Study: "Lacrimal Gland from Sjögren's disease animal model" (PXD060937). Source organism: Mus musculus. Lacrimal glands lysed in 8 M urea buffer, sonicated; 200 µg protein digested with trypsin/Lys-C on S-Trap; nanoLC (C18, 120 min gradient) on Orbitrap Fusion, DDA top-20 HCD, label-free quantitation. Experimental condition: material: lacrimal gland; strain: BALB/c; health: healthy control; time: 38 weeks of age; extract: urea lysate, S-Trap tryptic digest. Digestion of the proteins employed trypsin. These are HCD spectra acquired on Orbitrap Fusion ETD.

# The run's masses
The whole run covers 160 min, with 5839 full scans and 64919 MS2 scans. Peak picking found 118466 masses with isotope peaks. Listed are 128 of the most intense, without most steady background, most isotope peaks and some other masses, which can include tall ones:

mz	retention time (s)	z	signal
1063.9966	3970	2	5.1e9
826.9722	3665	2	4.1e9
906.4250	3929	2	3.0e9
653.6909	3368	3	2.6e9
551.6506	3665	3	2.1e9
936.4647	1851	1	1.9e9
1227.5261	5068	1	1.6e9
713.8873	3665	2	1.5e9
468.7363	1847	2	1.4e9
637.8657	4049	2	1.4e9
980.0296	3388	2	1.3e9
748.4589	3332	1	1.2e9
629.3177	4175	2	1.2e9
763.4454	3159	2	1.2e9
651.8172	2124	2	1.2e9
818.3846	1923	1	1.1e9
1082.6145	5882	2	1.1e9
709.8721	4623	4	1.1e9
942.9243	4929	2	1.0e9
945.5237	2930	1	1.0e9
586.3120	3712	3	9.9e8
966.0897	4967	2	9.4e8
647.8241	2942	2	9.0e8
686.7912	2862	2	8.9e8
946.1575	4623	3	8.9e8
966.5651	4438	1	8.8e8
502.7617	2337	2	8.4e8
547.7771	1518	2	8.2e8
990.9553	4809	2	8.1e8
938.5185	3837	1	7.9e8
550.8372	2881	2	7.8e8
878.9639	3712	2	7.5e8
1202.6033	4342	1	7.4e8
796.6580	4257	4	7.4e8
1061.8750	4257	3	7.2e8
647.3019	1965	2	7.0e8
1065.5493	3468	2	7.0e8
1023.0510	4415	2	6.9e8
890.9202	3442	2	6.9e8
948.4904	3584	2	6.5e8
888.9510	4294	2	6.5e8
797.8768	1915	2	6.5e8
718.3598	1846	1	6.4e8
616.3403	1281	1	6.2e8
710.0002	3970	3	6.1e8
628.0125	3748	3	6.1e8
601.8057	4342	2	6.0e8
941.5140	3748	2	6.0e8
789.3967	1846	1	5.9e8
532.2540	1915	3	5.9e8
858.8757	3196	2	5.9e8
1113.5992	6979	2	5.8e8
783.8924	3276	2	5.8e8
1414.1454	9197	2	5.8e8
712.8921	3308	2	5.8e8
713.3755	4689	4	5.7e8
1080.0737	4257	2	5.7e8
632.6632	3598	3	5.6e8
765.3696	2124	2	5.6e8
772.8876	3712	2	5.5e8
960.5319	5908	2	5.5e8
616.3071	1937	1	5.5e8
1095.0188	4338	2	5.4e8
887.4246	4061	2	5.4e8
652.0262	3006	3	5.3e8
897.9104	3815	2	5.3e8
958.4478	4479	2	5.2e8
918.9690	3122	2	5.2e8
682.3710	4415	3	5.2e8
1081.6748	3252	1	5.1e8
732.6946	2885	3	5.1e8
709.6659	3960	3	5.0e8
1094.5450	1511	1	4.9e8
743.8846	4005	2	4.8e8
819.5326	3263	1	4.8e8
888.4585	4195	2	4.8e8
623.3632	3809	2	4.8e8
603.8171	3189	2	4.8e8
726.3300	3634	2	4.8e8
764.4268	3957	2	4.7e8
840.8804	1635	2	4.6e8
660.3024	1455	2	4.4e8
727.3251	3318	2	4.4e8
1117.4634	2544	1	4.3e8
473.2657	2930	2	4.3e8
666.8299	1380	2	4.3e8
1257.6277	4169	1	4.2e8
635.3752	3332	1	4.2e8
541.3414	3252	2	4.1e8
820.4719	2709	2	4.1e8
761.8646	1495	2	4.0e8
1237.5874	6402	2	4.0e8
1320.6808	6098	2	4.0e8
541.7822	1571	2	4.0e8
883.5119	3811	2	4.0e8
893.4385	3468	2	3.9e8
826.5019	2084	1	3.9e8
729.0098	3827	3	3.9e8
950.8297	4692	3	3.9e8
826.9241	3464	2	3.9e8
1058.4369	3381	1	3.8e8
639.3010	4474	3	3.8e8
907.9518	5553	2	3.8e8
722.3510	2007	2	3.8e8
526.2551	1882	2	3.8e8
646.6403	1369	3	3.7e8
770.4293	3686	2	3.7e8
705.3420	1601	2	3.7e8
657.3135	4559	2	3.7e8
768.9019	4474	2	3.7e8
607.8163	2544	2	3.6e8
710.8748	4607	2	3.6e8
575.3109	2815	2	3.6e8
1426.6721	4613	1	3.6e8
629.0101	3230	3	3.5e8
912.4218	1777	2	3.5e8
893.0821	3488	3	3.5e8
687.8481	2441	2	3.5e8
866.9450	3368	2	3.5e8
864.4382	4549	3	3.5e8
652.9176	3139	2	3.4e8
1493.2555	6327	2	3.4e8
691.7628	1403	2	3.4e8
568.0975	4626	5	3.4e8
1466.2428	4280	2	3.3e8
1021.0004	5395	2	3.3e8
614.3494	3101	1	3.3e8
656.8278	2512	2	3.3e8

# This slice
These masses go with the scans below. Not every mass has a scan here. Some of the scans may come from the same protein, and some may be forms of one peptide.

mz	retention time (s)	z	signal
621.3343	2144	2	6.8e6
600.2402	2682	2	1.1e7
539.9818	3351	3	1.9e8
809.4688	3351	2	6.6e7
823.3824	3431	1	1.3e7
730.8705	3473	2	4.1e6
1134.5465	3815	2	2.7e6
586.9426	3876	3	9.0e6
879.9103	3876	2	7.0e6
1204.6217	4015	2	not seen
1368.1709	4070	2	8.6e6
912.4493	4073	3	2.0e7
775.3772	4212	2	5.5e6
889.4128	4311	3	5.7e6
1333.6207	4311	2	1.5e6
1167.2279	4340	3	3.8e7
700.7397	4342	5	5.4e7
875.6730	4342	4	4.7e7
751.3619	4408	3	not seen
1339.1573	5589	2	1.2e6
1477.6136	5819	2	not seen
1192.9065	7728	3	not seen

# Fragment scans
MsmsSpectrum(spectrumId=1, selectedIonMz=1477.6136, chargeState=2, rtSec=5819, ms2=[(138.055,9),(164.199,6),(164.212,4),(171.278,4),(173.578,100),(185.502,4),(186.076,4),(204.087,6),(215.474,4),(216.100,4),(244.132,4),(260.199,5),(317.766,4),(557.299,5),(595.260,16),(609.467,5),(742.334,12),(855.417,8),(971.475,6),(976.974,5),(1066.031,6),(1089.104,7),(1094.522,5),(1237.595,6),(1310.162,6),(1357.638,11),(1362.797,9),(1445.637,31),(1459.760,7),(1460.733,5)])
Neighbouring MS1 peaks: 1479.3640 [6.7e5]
Fragment assignments:
y(2)	260.199
y(5)	595.260
y(6)	742.334
y(7)	855.417
y(11)	1357.638
y(16)++	971.475
y(18)++	1094.522
Matches: {"(ac)-MEDSM(ox)DMDMSPLRPQNYLFGC(mmts)ELK": "40%", "(ac)-M(ox)EDSMDMDMSPLRPQNYLFGC(mmts)ELK": "30%", "(ac)-MEDSMDM(ox)DMSPLRPQNYLFGC(mmts)ELK": "15%", "(ac)-MEDSMDMDM(ox)SPLRPQNYLFGC(mmts)ELK": "5%"}

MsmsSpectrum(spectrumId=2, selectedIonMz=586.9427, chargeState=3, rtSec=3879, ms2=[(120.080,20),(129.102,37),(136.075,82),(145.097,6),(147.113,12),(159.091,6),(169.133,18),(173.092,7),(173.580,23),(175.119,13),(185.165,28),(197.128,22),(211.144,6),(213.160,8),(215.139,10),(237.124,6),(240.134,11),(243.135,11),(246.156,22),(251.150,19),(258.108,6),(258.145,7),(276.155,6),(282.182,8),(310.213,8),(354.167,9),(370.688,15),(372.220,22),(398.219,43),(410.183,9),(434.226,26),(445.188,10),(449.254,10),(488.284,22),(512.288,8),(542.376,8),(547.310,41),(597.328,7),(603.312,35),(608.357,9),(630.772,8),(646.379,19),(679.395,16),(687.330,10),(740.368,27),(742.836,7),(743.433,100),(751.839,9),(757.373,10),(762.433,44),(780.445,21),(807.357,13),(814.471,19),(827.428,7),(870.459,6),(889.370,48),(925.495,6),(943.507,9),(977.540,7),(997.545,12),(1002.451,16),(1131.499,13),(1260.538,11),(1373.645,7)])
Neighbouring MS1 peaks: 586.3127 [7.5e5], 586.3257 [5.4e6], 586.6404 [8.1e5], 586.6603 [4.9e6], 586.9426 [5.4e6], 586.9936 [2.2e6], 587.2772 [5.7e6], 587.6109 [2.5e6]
Fragment assignments:
y(1)	175.119
y(2)	246.156
y(4)	488.284
y(5)	603.312
y(6)	740.368
y(6)++	370.688
y(7)	889.370
y(7)++	445.188
y(8)	1002.451
y(9)	1131.499
y(10)	1260.538
y(10)++	630.772
y(12)++	751.839
b(6)	757.373
b(7)	870.459
y(12)-H2O++	742.836
y(13)-NH3++	807.357
b(2)-NH3	240.134
b(2)-H2O++	120.080
Matches: {"KQELEEIC(mmts)HDLEAR": "99%"}
Apparently also in the isolation window: IHFPLATYAPVISAEK, charge 3, m/z 586.33; its peaks: y(1) 147.113, b(2) 251.150, y(2) 276.155, b(3) 398.219, y(4) 434.226, y(5) 547.310, b(5) 608.357, y(6) 646.379, b(6) 679.395, y(7) 743.433, b(7) 780.445, y(8) 814.471, b(8) 943.507

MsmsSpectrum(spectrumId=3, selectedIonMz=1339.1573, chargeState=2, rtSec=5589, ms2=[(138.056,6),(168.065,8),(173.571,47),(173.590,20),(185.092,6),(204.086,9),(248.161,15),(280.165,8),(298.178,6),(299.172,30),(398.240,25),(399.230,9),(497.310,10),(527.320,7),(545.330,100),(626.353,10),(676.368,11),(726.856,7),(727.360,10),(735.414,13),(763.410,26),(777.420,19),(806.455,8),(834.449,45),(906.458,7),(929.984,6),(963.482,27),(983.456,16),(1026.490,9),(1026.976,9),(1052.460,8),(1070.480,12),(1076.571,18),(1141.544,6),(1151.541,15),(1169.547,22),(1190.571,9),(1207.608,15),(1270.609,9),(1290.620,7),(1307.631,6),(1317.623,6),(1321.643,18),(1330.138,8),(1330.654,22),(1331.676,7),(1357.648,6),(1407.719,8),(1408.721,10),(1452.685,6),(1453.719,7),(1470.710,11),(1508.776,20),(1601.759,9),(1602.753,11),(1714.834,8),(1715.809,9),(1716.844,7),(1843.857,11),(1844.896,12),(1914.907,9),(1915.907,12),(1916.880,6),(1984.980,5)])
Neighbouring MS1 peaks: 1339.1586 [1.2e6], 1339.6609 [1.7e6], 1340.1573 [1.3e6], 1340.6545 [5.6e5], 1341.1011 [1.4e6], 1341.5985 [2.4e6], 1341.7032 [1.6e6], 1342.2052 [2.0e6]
Fragment assignments:
y(2)	248.161
y(5)	545.330
y(6)	676.368
y(7)	777.420
y(8)	906.458
y(9)	963.482
y(10)	1076.571
y(11)	1207.608
y(13)	1407.719
y(14)	1508.776
y(17)	1843.857
y(18)	1914.907
y(19)++	1026.490
b(3)	299.172
b(4)	398.240
b(5)	497.310
b(6)	626.353
b(7)	763.410
b(8)	834.449
b(9)	983.456
b(10)	1070.480
b(11)	1169.547
b(12)	1270.609
b(14)	1470.710
b(15)	1601.759
b(16)	1714.834
y(5)-H2O	527.320
y(11)-NH3	1190.571
b(10)-H2O	1052.460
b(11)-H2O	1151.541
b(14)-H2O	1452.685
b(14)-H2O++	726.856
a(7)	735.414
a(8)	806.455
a(11)	1141.544
prec-NH3++	1330.654
int PS	185.092
int PSI-H2O	280.165
int PSI	298.178
b(14)-H2O++ iso1	727.360
y(13) iso1	1408.721
b(15) iso1	1602.753
y(18) iso1	1915.907
Matches: {"GLQVVEHAC(mmts)SVTSLMLGETMPSITK": "99%"}

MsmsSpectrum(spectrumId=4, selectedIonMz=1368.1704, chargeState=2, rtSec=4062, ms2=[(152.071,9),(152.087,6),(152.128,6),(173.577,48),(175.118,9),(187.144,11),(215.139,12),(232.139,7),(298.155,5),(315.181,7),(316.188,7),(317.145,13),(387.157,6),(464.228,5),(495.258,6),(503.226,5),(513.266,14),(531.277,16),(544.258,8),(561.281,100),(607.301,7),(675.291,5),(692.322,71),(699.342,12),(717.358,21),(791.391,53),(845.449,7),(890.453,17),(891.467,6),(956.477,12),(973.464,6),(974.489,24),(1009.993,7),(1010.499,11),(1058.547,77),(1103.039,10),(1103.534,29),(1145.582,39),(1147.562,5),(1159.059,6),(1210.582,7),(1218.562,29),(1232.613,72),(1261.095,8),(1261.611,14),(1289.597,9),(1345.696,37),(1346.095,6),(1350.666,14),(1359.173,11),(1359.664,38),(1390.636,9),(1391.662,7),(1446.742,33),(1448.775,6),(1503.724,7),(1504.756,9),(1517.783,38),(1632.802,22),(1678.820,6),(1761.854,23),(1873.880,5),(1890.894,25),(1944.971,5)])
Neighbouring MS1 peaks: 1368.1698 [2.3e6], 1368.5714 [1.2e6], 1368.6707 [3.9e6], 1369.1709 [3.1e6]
Fragment assignments:
y(1)	175.118
y(2)	232.139
y(4)	464.228
y(5)	561.281
y(6)	692.322
y(7)	791.391
y(8)	890.453
y(10)	1058.547
y(11)	1145.582
y(12)	1232.613
y(13)	1345.696
y(14)	1446.742
y(15)	1517.783
y(16)	1632.802
y(17)	1761.854
y(18)	1890.894
y(19)++	1009.993
y(20)++	1103.039
y(22)++	1210.582
y(23)++	1261.095
b(2)	215.139
b(3)	316.188
b(5)	531.277
b(6)	717.358
b(7)	845.449
b(8)	974.489
b(9)	1103.534
b(10)	1218.562
b(11)	1289.597
b(12)	1390.636
b(13)	1503.724
b(18)	1944.971
y(5)-NH3	544.258
y(6)-NH3	675.291
y(18)-NH3	1873.880
b(5)-H2O	513.266
b(6)-H2O	699.342
b(8)-H2O	956.477
a(2)	187.144
a(11)	1261.611
prec-H2O++	1359.173
prec-NH3++	1359.664
int WK	315.181
int TSQ	317.145
int TSQW	503.226
y(19)++ iso1	1010.499
Matches: {"TITSQWKEEDATLSSPAVVMPTMGR": "99%"}

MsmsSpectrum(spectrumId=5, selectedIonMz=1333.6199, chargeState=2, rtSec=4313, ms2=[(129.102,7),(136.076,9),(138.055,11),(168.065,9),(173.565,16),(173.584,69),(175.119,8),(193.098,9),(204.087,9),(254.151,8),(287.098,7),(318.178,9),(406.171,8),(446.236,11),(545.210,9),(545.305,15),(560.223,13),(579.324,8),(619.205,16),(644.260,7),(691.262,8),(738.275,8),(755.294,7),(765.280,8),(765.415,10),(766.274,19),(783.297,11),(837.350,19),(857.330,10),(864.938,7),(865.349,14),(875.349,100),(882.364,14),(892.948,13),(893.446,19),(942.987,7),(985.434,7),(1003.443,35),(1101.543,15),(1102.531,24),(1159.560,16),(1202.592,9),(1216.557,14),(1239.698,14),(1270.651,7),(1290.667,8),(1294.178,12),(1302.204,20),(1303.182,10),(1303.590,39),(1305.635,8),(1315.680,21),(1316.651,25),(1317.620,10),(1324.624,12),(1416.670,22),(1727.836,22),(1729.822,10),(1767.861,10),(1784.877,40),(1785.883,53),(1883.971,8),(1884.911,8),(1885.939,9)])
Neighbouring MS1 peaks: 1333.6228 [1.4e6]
Fragment assignments:
y(4)	560.223
y(5)	691.262
y(7)	875.349
y(8)	1003.443
y(10)	1216.557
y(11)	1303.590
y(12)	1416.670
y(16)	1784.877
y(16)++	892.948
y(20)++	1101.543
b(7)	783.297
b(8)	882.364
y(1)-H2O	129.102
y(7)-H2O	857.330
y(8)-H2O	985.434
y(16)-NH3	1767.861
b(6)-NH3	619.205
b(7)-H2O	765.280
b(7)-NH3	766.274
b(8)-NH3	865.349
a(2)	193.098
prec-H2O++	1324.624
int VGP	254.151
int N(deam)GN	287.098
imm(Y)	136.076
y(16)++ iso1	893.446
y(16) iso1	1785.883
Matches: {"GYEN(deam)GNFVGPTIISNVKPSMTC(mmts)YK": "95%"}

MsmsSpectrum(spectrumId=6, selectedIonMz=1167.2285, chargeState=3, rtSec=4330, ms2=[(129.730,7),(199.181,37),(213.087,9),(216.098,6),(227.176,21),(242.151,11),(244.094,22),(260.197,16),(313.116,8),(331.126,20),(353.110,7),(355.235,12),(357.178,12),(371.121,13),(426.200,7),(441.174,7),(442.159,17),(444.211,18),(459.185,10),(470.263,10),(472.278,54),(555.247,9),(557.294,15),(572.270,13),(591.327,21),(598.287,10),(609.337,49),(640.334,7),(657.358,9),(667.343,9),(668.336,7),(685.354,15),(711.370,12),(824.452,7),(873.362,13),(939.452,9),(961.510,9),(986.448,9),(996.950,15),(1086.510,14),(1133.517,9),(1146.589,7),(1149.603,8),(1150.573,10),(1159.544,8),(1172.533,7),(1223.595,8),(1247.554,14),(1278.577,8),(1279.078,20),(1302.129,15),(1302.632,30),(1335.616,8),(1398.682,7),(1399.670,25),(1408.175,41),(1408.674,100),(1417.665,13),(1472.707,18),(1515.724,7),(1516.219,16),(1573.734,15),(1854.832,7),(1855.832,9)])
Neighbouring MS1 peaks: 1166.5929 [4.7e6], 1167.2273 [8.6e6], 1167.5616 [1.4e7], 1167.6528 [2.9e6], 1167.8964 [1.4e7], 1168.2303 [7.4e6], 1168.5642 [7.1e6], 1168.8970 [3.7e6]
Fragment assignments:
y(2)	260.197
y(4)	472.278
y(5)	609.337
y(7)	873.362
y(8)	986.448
y(9)	1133.517
y(10)	1247.554
y(12)	1417.665
y(16)	1854.832
y(23)++	1302.129
y(25)++	1408.175
y(28)++	1515.724
b(2)	227.176
b(3)	355.235
b(4)	470.263
b(5)	557.294
b(7)	685.354
y(5)-H2O	591.327
b(7)-H2O	667.343
b(12)-H2O	1150.573
a(2)	199.181
a(7)	657.358
int PD	213.087
int SGA	216.098
int LQ	242.151
int QD	244.094
int QDS-H2O	313.116
int QDS	331.126
int LQD	357.178
int LQDS	444.211
int PDGTLN	598.287
y(23)++ iso1	1302.632
y(25)++ iso1	1408.674
y(28)++ iso1	1516.219
y(16) iso1	1855.832
Matches: {"LLQDSGAPDGTLNIIHGQHDAVNFIC(mmts)DHPDIK": "90%"}

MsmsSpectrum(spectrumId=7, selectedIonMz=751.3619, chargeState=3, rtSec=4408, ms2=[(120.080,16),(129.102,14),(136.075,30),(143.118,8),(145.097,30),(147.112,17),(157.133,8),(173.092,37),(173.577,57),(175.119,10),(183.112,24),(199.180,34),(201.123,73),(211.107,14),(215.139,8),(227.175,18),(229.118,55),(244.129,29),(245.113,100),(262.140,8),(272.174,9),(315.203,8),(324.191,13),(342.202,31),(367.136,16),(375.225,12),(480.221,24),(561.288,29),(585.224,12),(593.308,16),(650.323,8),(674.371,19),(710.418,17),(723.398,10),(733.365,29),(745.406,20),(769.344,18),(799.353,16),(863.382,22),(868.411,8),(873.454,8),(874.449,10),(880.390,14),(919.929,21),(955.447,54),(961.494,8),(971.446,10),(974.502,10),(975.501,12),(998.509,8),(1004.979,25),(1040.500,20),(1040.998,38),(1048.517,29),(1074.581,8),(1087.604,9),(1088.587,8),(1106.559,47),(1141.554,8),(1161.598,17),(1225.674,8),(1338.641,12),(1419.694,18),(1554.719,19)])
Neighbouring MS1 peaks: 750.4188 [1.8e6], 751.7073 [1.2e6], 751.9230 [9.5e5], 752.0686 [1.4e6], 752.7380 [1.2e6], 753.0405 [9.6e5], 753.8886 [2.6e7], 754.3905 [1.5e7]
Fragment assignments:
y(1)	147.112
y(5)	585.224
y(7)	769.344
y(8)	868.411
y(14)++	799.353
y(15)++	863.382
y(16)++	919.929
y(17)++	955.447
y(18)++	1004.979
y(19)++	1040.500
b(2)	173.092
b(3)	244.129
y(1)-H2O	129.102
y(2)-NH3	201.123
b(14)-H2O++	733.365
a(2)	145.097
y(19)++ iso1	1040.998
Matches: {"TAAVALQEEREDAVALC(mmts)SMAK": "99%"}

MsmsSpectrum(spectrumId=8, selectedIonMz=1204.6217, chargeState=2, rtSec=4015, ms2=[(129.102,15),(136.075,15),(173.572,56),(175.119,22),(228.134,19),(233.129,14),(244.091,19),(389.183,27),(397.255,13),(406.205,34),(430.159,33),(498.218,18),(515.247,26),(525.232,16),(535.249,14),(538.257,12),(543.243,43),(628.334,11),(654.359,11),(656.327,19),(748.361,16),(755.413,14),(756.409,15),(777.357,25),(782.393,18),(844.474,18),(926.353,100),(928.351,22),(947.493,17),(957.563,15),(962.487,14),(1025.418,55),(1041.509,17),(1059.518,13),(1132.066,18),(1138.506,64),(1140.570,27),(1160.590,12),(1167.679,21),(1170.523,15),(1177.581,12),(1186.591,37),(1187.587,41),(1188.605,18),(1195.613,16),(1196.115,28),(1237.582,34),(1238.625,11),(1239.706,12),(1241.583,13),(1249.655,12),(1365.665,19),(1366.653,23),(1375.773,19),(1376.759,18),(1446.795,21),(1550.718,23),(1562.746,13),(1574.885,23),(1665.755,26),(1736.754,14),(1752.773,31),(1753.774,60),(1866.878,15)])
Fragment assignments:
y(3)	397.255
y(5)	654.359
y(6)	755.413
y(10)	1167.679
y(12)	1375.773
y(13)	1446.795
y(15)	1574.885
y(16)++	844.474
y(18)++	962.487
y(20)++	1041.509
b(2)	228.134
b(12)	1170.523
b(13)	1241.583
y(1)-H2O	129.102
prec-H2O++	1195.613
prec-NH3++	1196.115
Matches: {"INVASC(mmts)SLGAAHASVILTQEHLK": "99%"}

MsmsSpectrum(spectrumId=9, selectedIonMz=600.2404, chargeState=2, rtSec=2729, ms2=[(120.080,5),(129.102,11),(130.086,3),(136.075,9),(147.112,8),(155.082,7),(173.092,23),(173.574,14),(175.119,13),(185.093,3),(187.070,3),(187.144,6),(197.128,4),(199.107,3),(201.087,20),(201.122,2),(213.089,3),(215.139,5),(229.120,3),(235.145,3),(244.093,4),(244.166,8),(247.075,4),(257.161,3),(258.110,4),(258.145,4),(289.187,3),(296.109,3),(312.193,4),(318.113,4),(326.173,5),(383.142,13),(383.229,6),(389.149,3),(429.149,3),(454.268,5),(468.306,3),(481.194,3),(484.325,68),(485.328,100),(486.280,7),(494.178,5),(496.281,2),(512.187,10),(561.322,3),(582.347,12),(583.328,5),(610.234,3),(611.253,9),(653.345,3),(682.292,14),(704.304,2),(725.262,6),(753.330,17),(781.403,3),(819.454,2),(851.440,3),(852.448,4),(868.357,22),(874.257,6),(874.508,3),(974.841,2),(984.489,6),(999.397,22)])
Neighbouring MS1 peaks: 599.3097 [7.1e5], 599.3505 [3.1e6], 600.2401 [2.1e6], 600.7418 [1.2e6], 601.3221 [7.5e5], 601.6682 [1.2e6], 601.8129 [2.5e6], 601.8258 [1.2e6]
Fragment assignments:
y(1)	147.112
y(2)	296.109
y(3)	383.142
y(4)	512.187
y(5)	611.253
y(6)	682.292
y(7)	753.330
y(8)	868.357
y(9)	999.397
b(2)	201.087
y(1)-H2O	129.102
y(1)-NH3	130.086
y(4)-H2O	494.178
b(4)-H2O	429.149
a(2)	173.092
int DAA	258.110
int MDA	318.113
int MDAA	389.149
Matches: {"AEMDAAVESC(mmts)K": "99%"}

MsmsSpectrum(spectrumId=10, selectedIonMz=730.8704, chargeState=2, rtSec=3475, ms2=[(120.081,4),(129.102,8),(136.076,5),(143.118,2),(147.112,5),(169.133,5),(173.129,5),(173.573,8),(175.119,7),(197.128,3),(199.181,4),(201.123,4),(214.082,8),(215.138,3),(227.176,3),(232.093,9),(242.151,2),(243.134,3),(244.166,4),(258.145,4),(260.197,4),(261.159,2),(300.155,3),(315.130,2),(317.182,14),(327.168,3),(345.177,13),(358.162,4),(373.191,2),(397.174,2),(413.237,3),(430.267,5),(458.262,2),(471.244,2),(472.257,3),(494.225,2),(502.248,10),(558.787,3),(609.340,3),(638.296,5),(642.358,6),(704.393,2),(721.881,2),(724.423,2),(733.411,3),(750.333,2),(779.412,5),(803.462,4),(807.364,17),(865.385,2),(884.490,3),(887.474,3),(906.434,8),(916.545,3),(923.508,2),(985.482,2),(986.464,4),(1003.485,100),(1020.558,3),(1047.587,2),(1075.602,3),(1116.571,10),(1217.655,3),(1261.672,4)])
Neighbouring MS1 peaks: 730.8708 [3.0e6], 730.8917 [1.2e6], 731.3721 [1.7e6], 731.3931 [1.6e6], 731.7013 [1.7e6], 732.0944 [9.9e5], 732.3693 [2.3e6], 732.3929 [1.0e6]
Fragment assignments:
y(1)	175.119
y(4)	494.225
y(6)	750.333
y(7)	807.364
y(8)	906.434
y(9)	1003.485
y(9)++	502.248
y(10)	1116.571
y(10)++	558.787
b(3)	232.093
b(4)	345.177
b(5)	458.262
y(9)-NH3	986.464
b(3)-H2O	214.082
b(4)-H2O	327.168
a(4)	317.182
a(5)	430.267
int PV-CO	169.133
int PV	197.128
int LL-CO	199.181
int LL	227.176
int SGL	258.145
int PVGQQV	609.340
Matches: {"SSGLLPVGQQVC(mmts)AR": "99%"}

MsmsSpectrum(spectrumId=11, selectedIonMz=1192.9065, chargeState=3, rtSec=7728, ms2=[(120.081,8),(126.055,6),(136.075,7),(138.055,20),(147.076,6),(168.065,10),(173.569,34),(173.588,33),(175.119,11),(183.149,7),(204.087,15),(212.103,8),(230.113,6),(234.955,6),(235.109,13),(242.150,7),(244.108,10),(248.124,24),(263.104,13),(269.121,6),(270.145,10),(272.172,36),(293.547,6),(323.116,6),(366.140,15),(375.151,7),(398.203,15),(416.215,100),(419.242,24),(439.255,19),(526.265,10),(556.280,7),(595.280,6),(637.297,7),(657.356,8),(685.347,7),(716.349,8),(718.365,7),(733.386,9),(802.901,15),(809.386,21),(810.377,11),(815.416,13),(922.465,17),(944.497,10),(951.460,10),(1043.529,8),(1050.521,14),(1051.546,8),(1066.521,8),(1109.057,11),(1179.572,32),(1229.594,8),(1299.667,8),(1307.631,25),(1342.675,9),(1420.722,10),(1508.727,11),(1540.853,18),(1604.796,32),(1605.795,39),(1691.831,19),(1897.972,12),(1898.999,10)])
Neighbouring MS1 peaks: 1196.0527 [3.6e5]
Fragment assignments:
y(1)	175.119
y(2)	272.172
y(3)	419.242
y(6)	809.386
y(7)	922.465
y(8)	1050.521
y(9)	1179.572
y(10)	1307.631
y(11)	1420.722
y(13)	1604.796
y(13)++	802.901
y(14)	1691.831
y(19)++	1109.057
b(2)	263.104
b(6)	733.386
b(9)	1066.521
b(10)	1229.594
a(2)	235.109
int PLLD	439.255
int PNNSL	526.265
imm(F)	120.081
imm(Y)	136.075
y(13) iso1	1605.795
Matches: {"DFFPLLDFAYMPNNSLSPSLQEQLC(mmts)QLFPR": "99%"}

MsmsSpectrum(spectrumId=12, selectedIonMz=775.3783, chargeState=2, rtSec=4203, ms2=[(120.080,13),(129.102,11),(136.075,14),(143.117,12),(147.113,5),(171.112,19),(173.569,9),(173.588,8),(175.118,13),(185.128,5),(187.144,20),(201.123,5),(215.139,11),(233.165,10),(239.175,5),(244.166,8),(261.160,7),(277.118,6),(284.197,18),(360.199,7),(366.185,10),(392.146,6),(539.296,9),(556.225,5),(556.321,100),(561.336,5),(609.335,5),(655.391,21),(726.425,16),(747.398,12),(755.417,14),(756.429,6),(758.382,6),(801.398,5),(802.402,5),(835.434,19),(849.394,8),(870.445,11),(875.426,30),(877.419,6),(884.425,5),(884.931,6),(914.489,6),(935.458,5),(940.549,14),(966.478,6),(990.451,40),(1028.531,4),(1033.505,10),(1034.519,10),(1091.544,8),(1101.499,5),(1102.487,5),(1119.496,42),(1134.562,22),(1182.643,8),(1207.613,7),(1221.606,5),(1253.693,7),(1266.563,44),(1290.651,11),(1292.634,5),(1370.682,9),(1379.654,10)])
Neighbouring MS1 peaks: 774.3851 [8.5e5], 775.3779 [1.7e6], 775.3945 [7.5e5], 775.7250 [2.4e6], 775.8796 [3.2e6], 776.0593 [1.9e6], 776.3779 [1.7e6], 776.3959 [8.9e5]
Fragment assignments:
y(1)	175.118
y(3)	360.199
y(5)	556.321
y(6)	655.391
y(7)	726.425
y(8)	875.426
y(9)	990.451
y(10)	1119.496
y(11)	1266.563
y(12)	1379.654
b(2)	171.112
b(3)	284.197
y(5)-NH3	539.296
y(10)-H2O	1101.499
a(2)	143.117
int IF-CO	233.165
int IF	261.160
int FE	277.118
int FED	392.146
imm(F)	120.080
Matches: {"AVIFEDC(mmts)AVPVANR": "99%"}

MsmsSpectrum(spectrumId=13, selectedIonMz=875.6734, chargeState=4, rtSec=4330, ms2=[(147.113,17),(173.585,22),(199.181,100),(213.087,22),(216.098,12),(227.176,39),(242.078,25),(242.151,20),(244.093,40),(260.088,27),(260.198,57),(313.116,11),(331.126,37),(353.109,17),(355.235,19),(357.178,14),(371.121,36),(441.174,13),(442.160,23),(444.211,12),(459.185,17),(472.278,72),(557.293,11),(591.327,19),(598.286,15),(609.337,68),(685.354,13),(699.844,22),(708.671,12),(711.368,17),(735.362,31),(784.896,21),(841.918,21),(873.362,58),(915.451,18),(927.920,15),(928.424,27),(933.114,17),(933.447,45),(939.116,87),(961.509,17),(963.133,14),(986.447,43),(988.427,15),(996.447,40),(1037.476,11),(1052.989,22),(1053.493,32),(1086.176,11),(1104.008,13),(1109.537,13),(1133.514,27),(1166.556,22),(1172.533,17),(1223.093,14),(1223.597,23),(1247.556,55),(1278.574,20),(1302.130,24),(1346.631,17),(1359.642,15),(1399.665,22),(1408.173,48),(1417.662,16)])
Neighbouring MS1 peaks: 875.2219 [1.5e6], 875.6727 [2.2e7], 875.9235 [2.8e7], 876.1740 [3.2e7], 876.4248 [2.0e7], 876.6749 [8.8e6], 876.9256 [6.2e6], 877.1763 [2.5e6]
The same neutral mass as scan 6, in a different charge state and at about the same time. Shared peaks include scan 6's y(5), y(7), y(8), y(9), y(10), y(12), y(23)++ and y(25)++.
Fragment assignments:
y(1)	147.113
y(2)	260.198
y(4)	472.278
y(5)	609.337
y(7)	873.362
y(8)	986.447
y(9)	1133.514
y(10)	1247.556
y(11)	1346.631
y(12)	1417.662
y(16)++	927.920
y(17)++	996.447
y(18)++	1052.989
y(19)++	1109.537
y(20)++	1166.556
y(21)++	1223.093
y(23)++	1302.130
y(24)++	1359.642
y(25)++	1408.173
y(25)+++	939.116
b(2)	227.176
b(3)	355.235
b(5)	557.293
b(7)	685.354
y(5)-H2O	591.327
y(12)-H2O	1399.665
a(2)	199.181
int PD	213.087
int SGA	216.098
int DSG-H2O	242.078
int LQ	242.151
int QD	244.093
int DSG	260.088
int QDS-H2O	313.116
int QDS	331.126
int LQD	357.178
int LQDS	444.211
int PDGTLN	598.286
y(16)++ iso1	928.424
y(18)++ iso1	1053.493
y(21)++ iso1	1223.597
Matches: {"LLQDSGAPDGTLNIIHGQHDAVNFIC(mmts)DHPDIK": "99%"}

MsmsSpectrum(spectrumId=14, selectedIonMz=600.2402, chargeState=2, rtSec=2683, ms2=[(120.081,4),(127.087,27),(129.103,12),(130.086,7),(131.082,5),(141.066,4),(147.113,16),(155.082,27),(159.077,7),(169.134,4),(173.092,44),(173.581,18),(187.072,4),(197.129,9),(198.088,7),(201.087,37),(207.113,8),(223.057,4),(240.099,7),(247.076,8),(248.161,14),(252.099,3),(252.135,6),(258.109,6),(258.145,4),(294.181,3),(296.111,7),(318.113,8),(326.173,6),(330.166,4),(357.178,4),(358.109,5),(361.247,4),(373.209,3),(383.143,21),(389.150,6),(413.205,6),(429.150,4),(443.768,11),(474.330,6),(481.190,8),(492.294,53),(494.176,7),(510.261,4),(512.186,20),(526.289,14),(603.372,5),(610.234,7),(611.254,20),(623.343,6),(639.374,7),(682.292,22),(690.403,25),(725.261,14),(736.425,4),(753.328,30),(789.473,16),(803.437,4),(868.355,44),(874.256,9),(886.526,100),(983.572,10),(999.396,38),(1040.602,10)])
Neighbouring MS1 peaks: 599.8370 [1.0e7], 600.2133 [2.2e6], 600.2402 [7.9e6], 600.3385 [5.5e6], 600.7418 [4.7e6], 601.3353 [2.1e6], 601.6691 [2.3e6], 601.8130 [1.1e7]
Same precursor as scan 9. Shared peaks include that scan's y(2), y(3), y(4), y(5), y(6), y(7), y(8) and y(9).
Fragment assignments:
y(1)	147.113
y(2)	296.111
y(3)	383.143
y(4)	512.186
y(5)	611.254
y(6)	682.292
y(7)	753.328
y(8)	868.355
y(9)	999.396
b(2)	201.087
y(1)-H2O	129.103
y(1)-NH3	130.086
y(4)-H2O	494.176
b(4)-H2O	429.150
a(2)	173.092
int DAA	258.109
int MDA	318.113
int DAAV	357.178
int MDAA	389.150
Matches: {"AEMDAAVESC(mmts)K": "99%"}

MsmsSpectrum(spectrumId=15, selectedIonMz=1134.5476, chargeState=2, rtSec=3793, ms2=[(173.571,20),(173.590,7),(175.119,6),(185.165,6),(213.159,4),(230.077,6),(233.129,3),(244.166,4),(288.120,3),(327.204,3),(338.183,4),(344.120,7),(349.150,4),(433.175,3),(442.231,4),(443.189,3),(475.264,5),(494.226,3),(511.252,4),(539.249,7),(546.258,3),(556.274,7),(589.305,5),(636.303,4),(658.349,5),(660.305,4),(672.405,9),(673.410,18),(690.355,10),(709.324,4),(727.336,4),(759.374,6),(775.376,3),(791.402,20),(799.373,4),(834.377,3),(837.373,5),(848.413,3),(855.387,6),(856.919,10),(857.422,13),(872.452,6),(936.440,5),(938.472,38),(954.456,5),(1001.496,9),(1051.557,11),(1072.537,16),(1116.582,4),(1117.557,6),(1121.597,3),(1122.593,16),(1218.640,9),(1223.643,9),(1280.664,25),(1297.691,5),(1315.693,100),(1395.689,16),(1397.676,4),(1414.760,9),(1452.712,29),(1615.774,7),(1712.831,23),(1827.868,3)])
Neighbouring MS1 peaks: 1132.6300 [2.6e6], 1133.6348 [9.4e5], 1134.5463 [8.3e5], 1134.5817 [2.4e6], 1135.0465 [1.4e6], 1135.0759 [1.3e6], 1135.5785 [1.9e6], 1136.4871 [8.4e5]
Fragment assignments:
y(1)	175.119
y(5)	475.264
y(6)	589.305
y(7)	690.355
y(8)	791.402
y(9)	938.472
y(10)	1051.557
y(11)	1122.593
y(12)	1223.643
y(13)	1280.664
y(14)	1395.689
y(15)	1452.712
y(16)	1615.774
y(17)	1712.831
y(17)++	856.919
b(2)	213.159
b(3)	327.204
b(4)	442.231
b(5)	556.274
y(17)-NH3++	848.413
b(5)-NH3	539.249
b(6)-NH3	636.303
a(2)	185.165
int ND	230.077
int NDN	344.120
int PYGN(deam)	433.175
int VNDN	443.189
y(17)++ iso1	857.422
Matches: {"IVNDNPYGN(deam)GTAIFTTNGATAR": "99%"}

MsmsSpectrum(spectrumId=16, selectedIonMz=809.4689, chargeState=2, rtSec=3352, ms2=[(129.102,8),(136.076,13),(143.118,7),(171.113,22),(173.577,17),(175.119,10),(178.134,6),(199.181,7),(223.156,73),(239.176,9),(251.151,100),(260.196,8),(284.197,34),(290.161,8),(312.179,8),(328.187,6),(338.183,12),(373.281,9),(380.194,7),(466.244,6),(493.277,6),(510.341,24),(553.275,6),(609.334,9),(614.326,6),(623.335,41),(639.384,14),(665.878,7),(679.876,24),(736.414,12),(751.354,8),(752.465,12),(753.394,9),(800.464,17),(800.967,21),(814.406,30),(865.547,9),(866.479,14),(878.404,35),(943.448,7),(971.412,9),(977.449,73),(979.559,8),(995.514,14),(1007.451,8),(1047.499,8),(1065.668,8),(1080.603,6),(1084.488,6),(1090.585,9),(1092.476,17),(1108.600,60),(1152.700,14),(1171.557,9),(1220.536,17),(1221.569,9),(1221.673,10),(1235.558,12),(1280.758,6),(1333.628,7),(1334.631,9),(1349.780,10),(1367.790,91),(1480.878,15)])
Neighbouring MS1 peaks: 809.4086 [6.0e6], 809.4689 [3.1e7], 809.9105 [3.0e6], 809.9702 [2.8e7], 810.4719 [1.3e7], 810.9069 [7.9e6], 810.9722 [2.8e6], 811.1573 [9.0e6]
Fragment assignments:
y(2)	260.196
y(3)	373.281
y(4)	510.341
y(5)	639.384
y(6)	752.465
y(7)	865.547
y(9)	1065.668
y(10)	1152.700
y(11)	1280.758
y(12)	1367.790
y(13)	1480.878
b(2)	251.151
b(3)	338.183
b(4)	466.244
b(5)	553.275
b(7)	753.394
b(8)	866.479
b(9)	979.559
b(10)	1108.600
b(11)++	623.335
b(12)++	679.876
b(13)++	736.414
y(1)-H2O	129.102
y(12)-H2O	1349.780
b(10)-H2O	1090.585
b(11)-H2O++	614.326
a(2)	223.156
a(10)	1080.603
prec-H2O++	800.464
int LEH	380.194
int LLEH	493.277
prec-H2O++ iso1	800.967
Matches: {"HLSQSSLLLEHLLK": "99%"}

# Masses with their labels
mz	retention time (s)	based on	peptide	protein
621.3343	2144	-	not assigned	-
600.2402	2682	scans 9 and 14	AEMDAAVESC(mmts)K	Aldh6a1
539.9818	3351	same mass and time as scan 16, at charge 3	HLSQSSLLLEHLLK	Tmem214
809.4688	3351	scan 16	HLSQSSLLLEHLLK	Tmem214
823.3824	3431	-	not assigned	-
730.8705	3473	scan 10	SSGLLPVGQQVC(mmts)AR	Tmem214
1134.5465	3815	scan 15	IVNDNPYGN(deam)GTAIFTTNGATAR	Aldh6a1
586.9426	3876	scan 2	KQELEEIC(mmts)HDLEAR	Myh9
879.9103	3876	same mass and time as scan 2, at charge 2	KQELEEIC(mmts)HDLEAR	Myh9
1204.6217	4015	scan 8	INVASC(mmts)SLGAAHASVILTQEHLK	Acad8
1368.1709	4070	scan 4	TITSQWKEEDATLSSPAVVMPTMGR	Aldh6a1
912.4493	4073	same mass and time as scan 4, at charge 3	TITSQWKEEDATLSSPAVVMPTMGR	Aldh6a1
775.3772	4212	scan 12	AVIFEDC(mmts)AVPVANR	Acad8
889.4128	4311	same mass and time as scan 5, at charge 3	GYEN(deam)GNFVGPTIISNVKPSMTC(mmts)YK	Aldh6a1
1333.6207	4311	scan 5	GYEN(deam)GNFVGPTIISNVKPSMTC(mmts)YK	Aldh6a1
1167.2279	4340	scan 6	LLQDSGAPDGTLNIIHGQHDAVNFIC(mmts)DHPDIK	Aldh6a1
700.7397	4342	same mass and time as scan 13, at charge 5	LLQDSGAPDGTLNIIHGQHDAVNFIC(mmts)DHPDIK	Aldh6a1
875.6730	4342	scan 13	LLQDSGAPDGTLNIIHGQHDAVNFIC(mmts)DHPDIK	Aldh6a1
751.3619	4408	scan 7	TAAVALQEEREDAVALC(mmts)SMAK	Acad8
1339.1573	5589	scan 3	GLQVVEHAC(mmts)SVTSLMLGETMPSITK	Aldh6a1
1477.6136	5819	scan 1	(ac)-MEDSM(ox)DMDMSPLRPQNYLFGC(mmts)ELK (site uncertain)	Npm1
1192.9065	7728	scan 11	DFFPLLDFAYMPNNSLSPSLQEQLC(mmts)QLFPR	Tmem214

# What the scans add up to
- Scans 3, 4, 5, 6, 9, 13, 14 and 15: 6 peptides of Methylmalonate-semialdehyde/malonate-semialdehyde dehydrogenase [acylating], mitochondrial (Aldh6a1, Q9EQ20). These scans cover residues 77-87, 141-165, 224-255, 392-415, 437-458 and 511-535 of its 535 residues.
- Scans 7, 8 and 12: 3 peptides of Isobutyryl-CoA dehydrogenase, mitochondrial (Acad8, Q9D7B6). These scans cover residues 243-256, 276-298 and 333-353 of its 413 residues.
- Scans 10, 11 and 16: 3 peptides of Transmembrane protein 214 (Tmem214, Q8BM55). These scans cover residues 319-348, 410-423 and 518-531 of its 687 residues.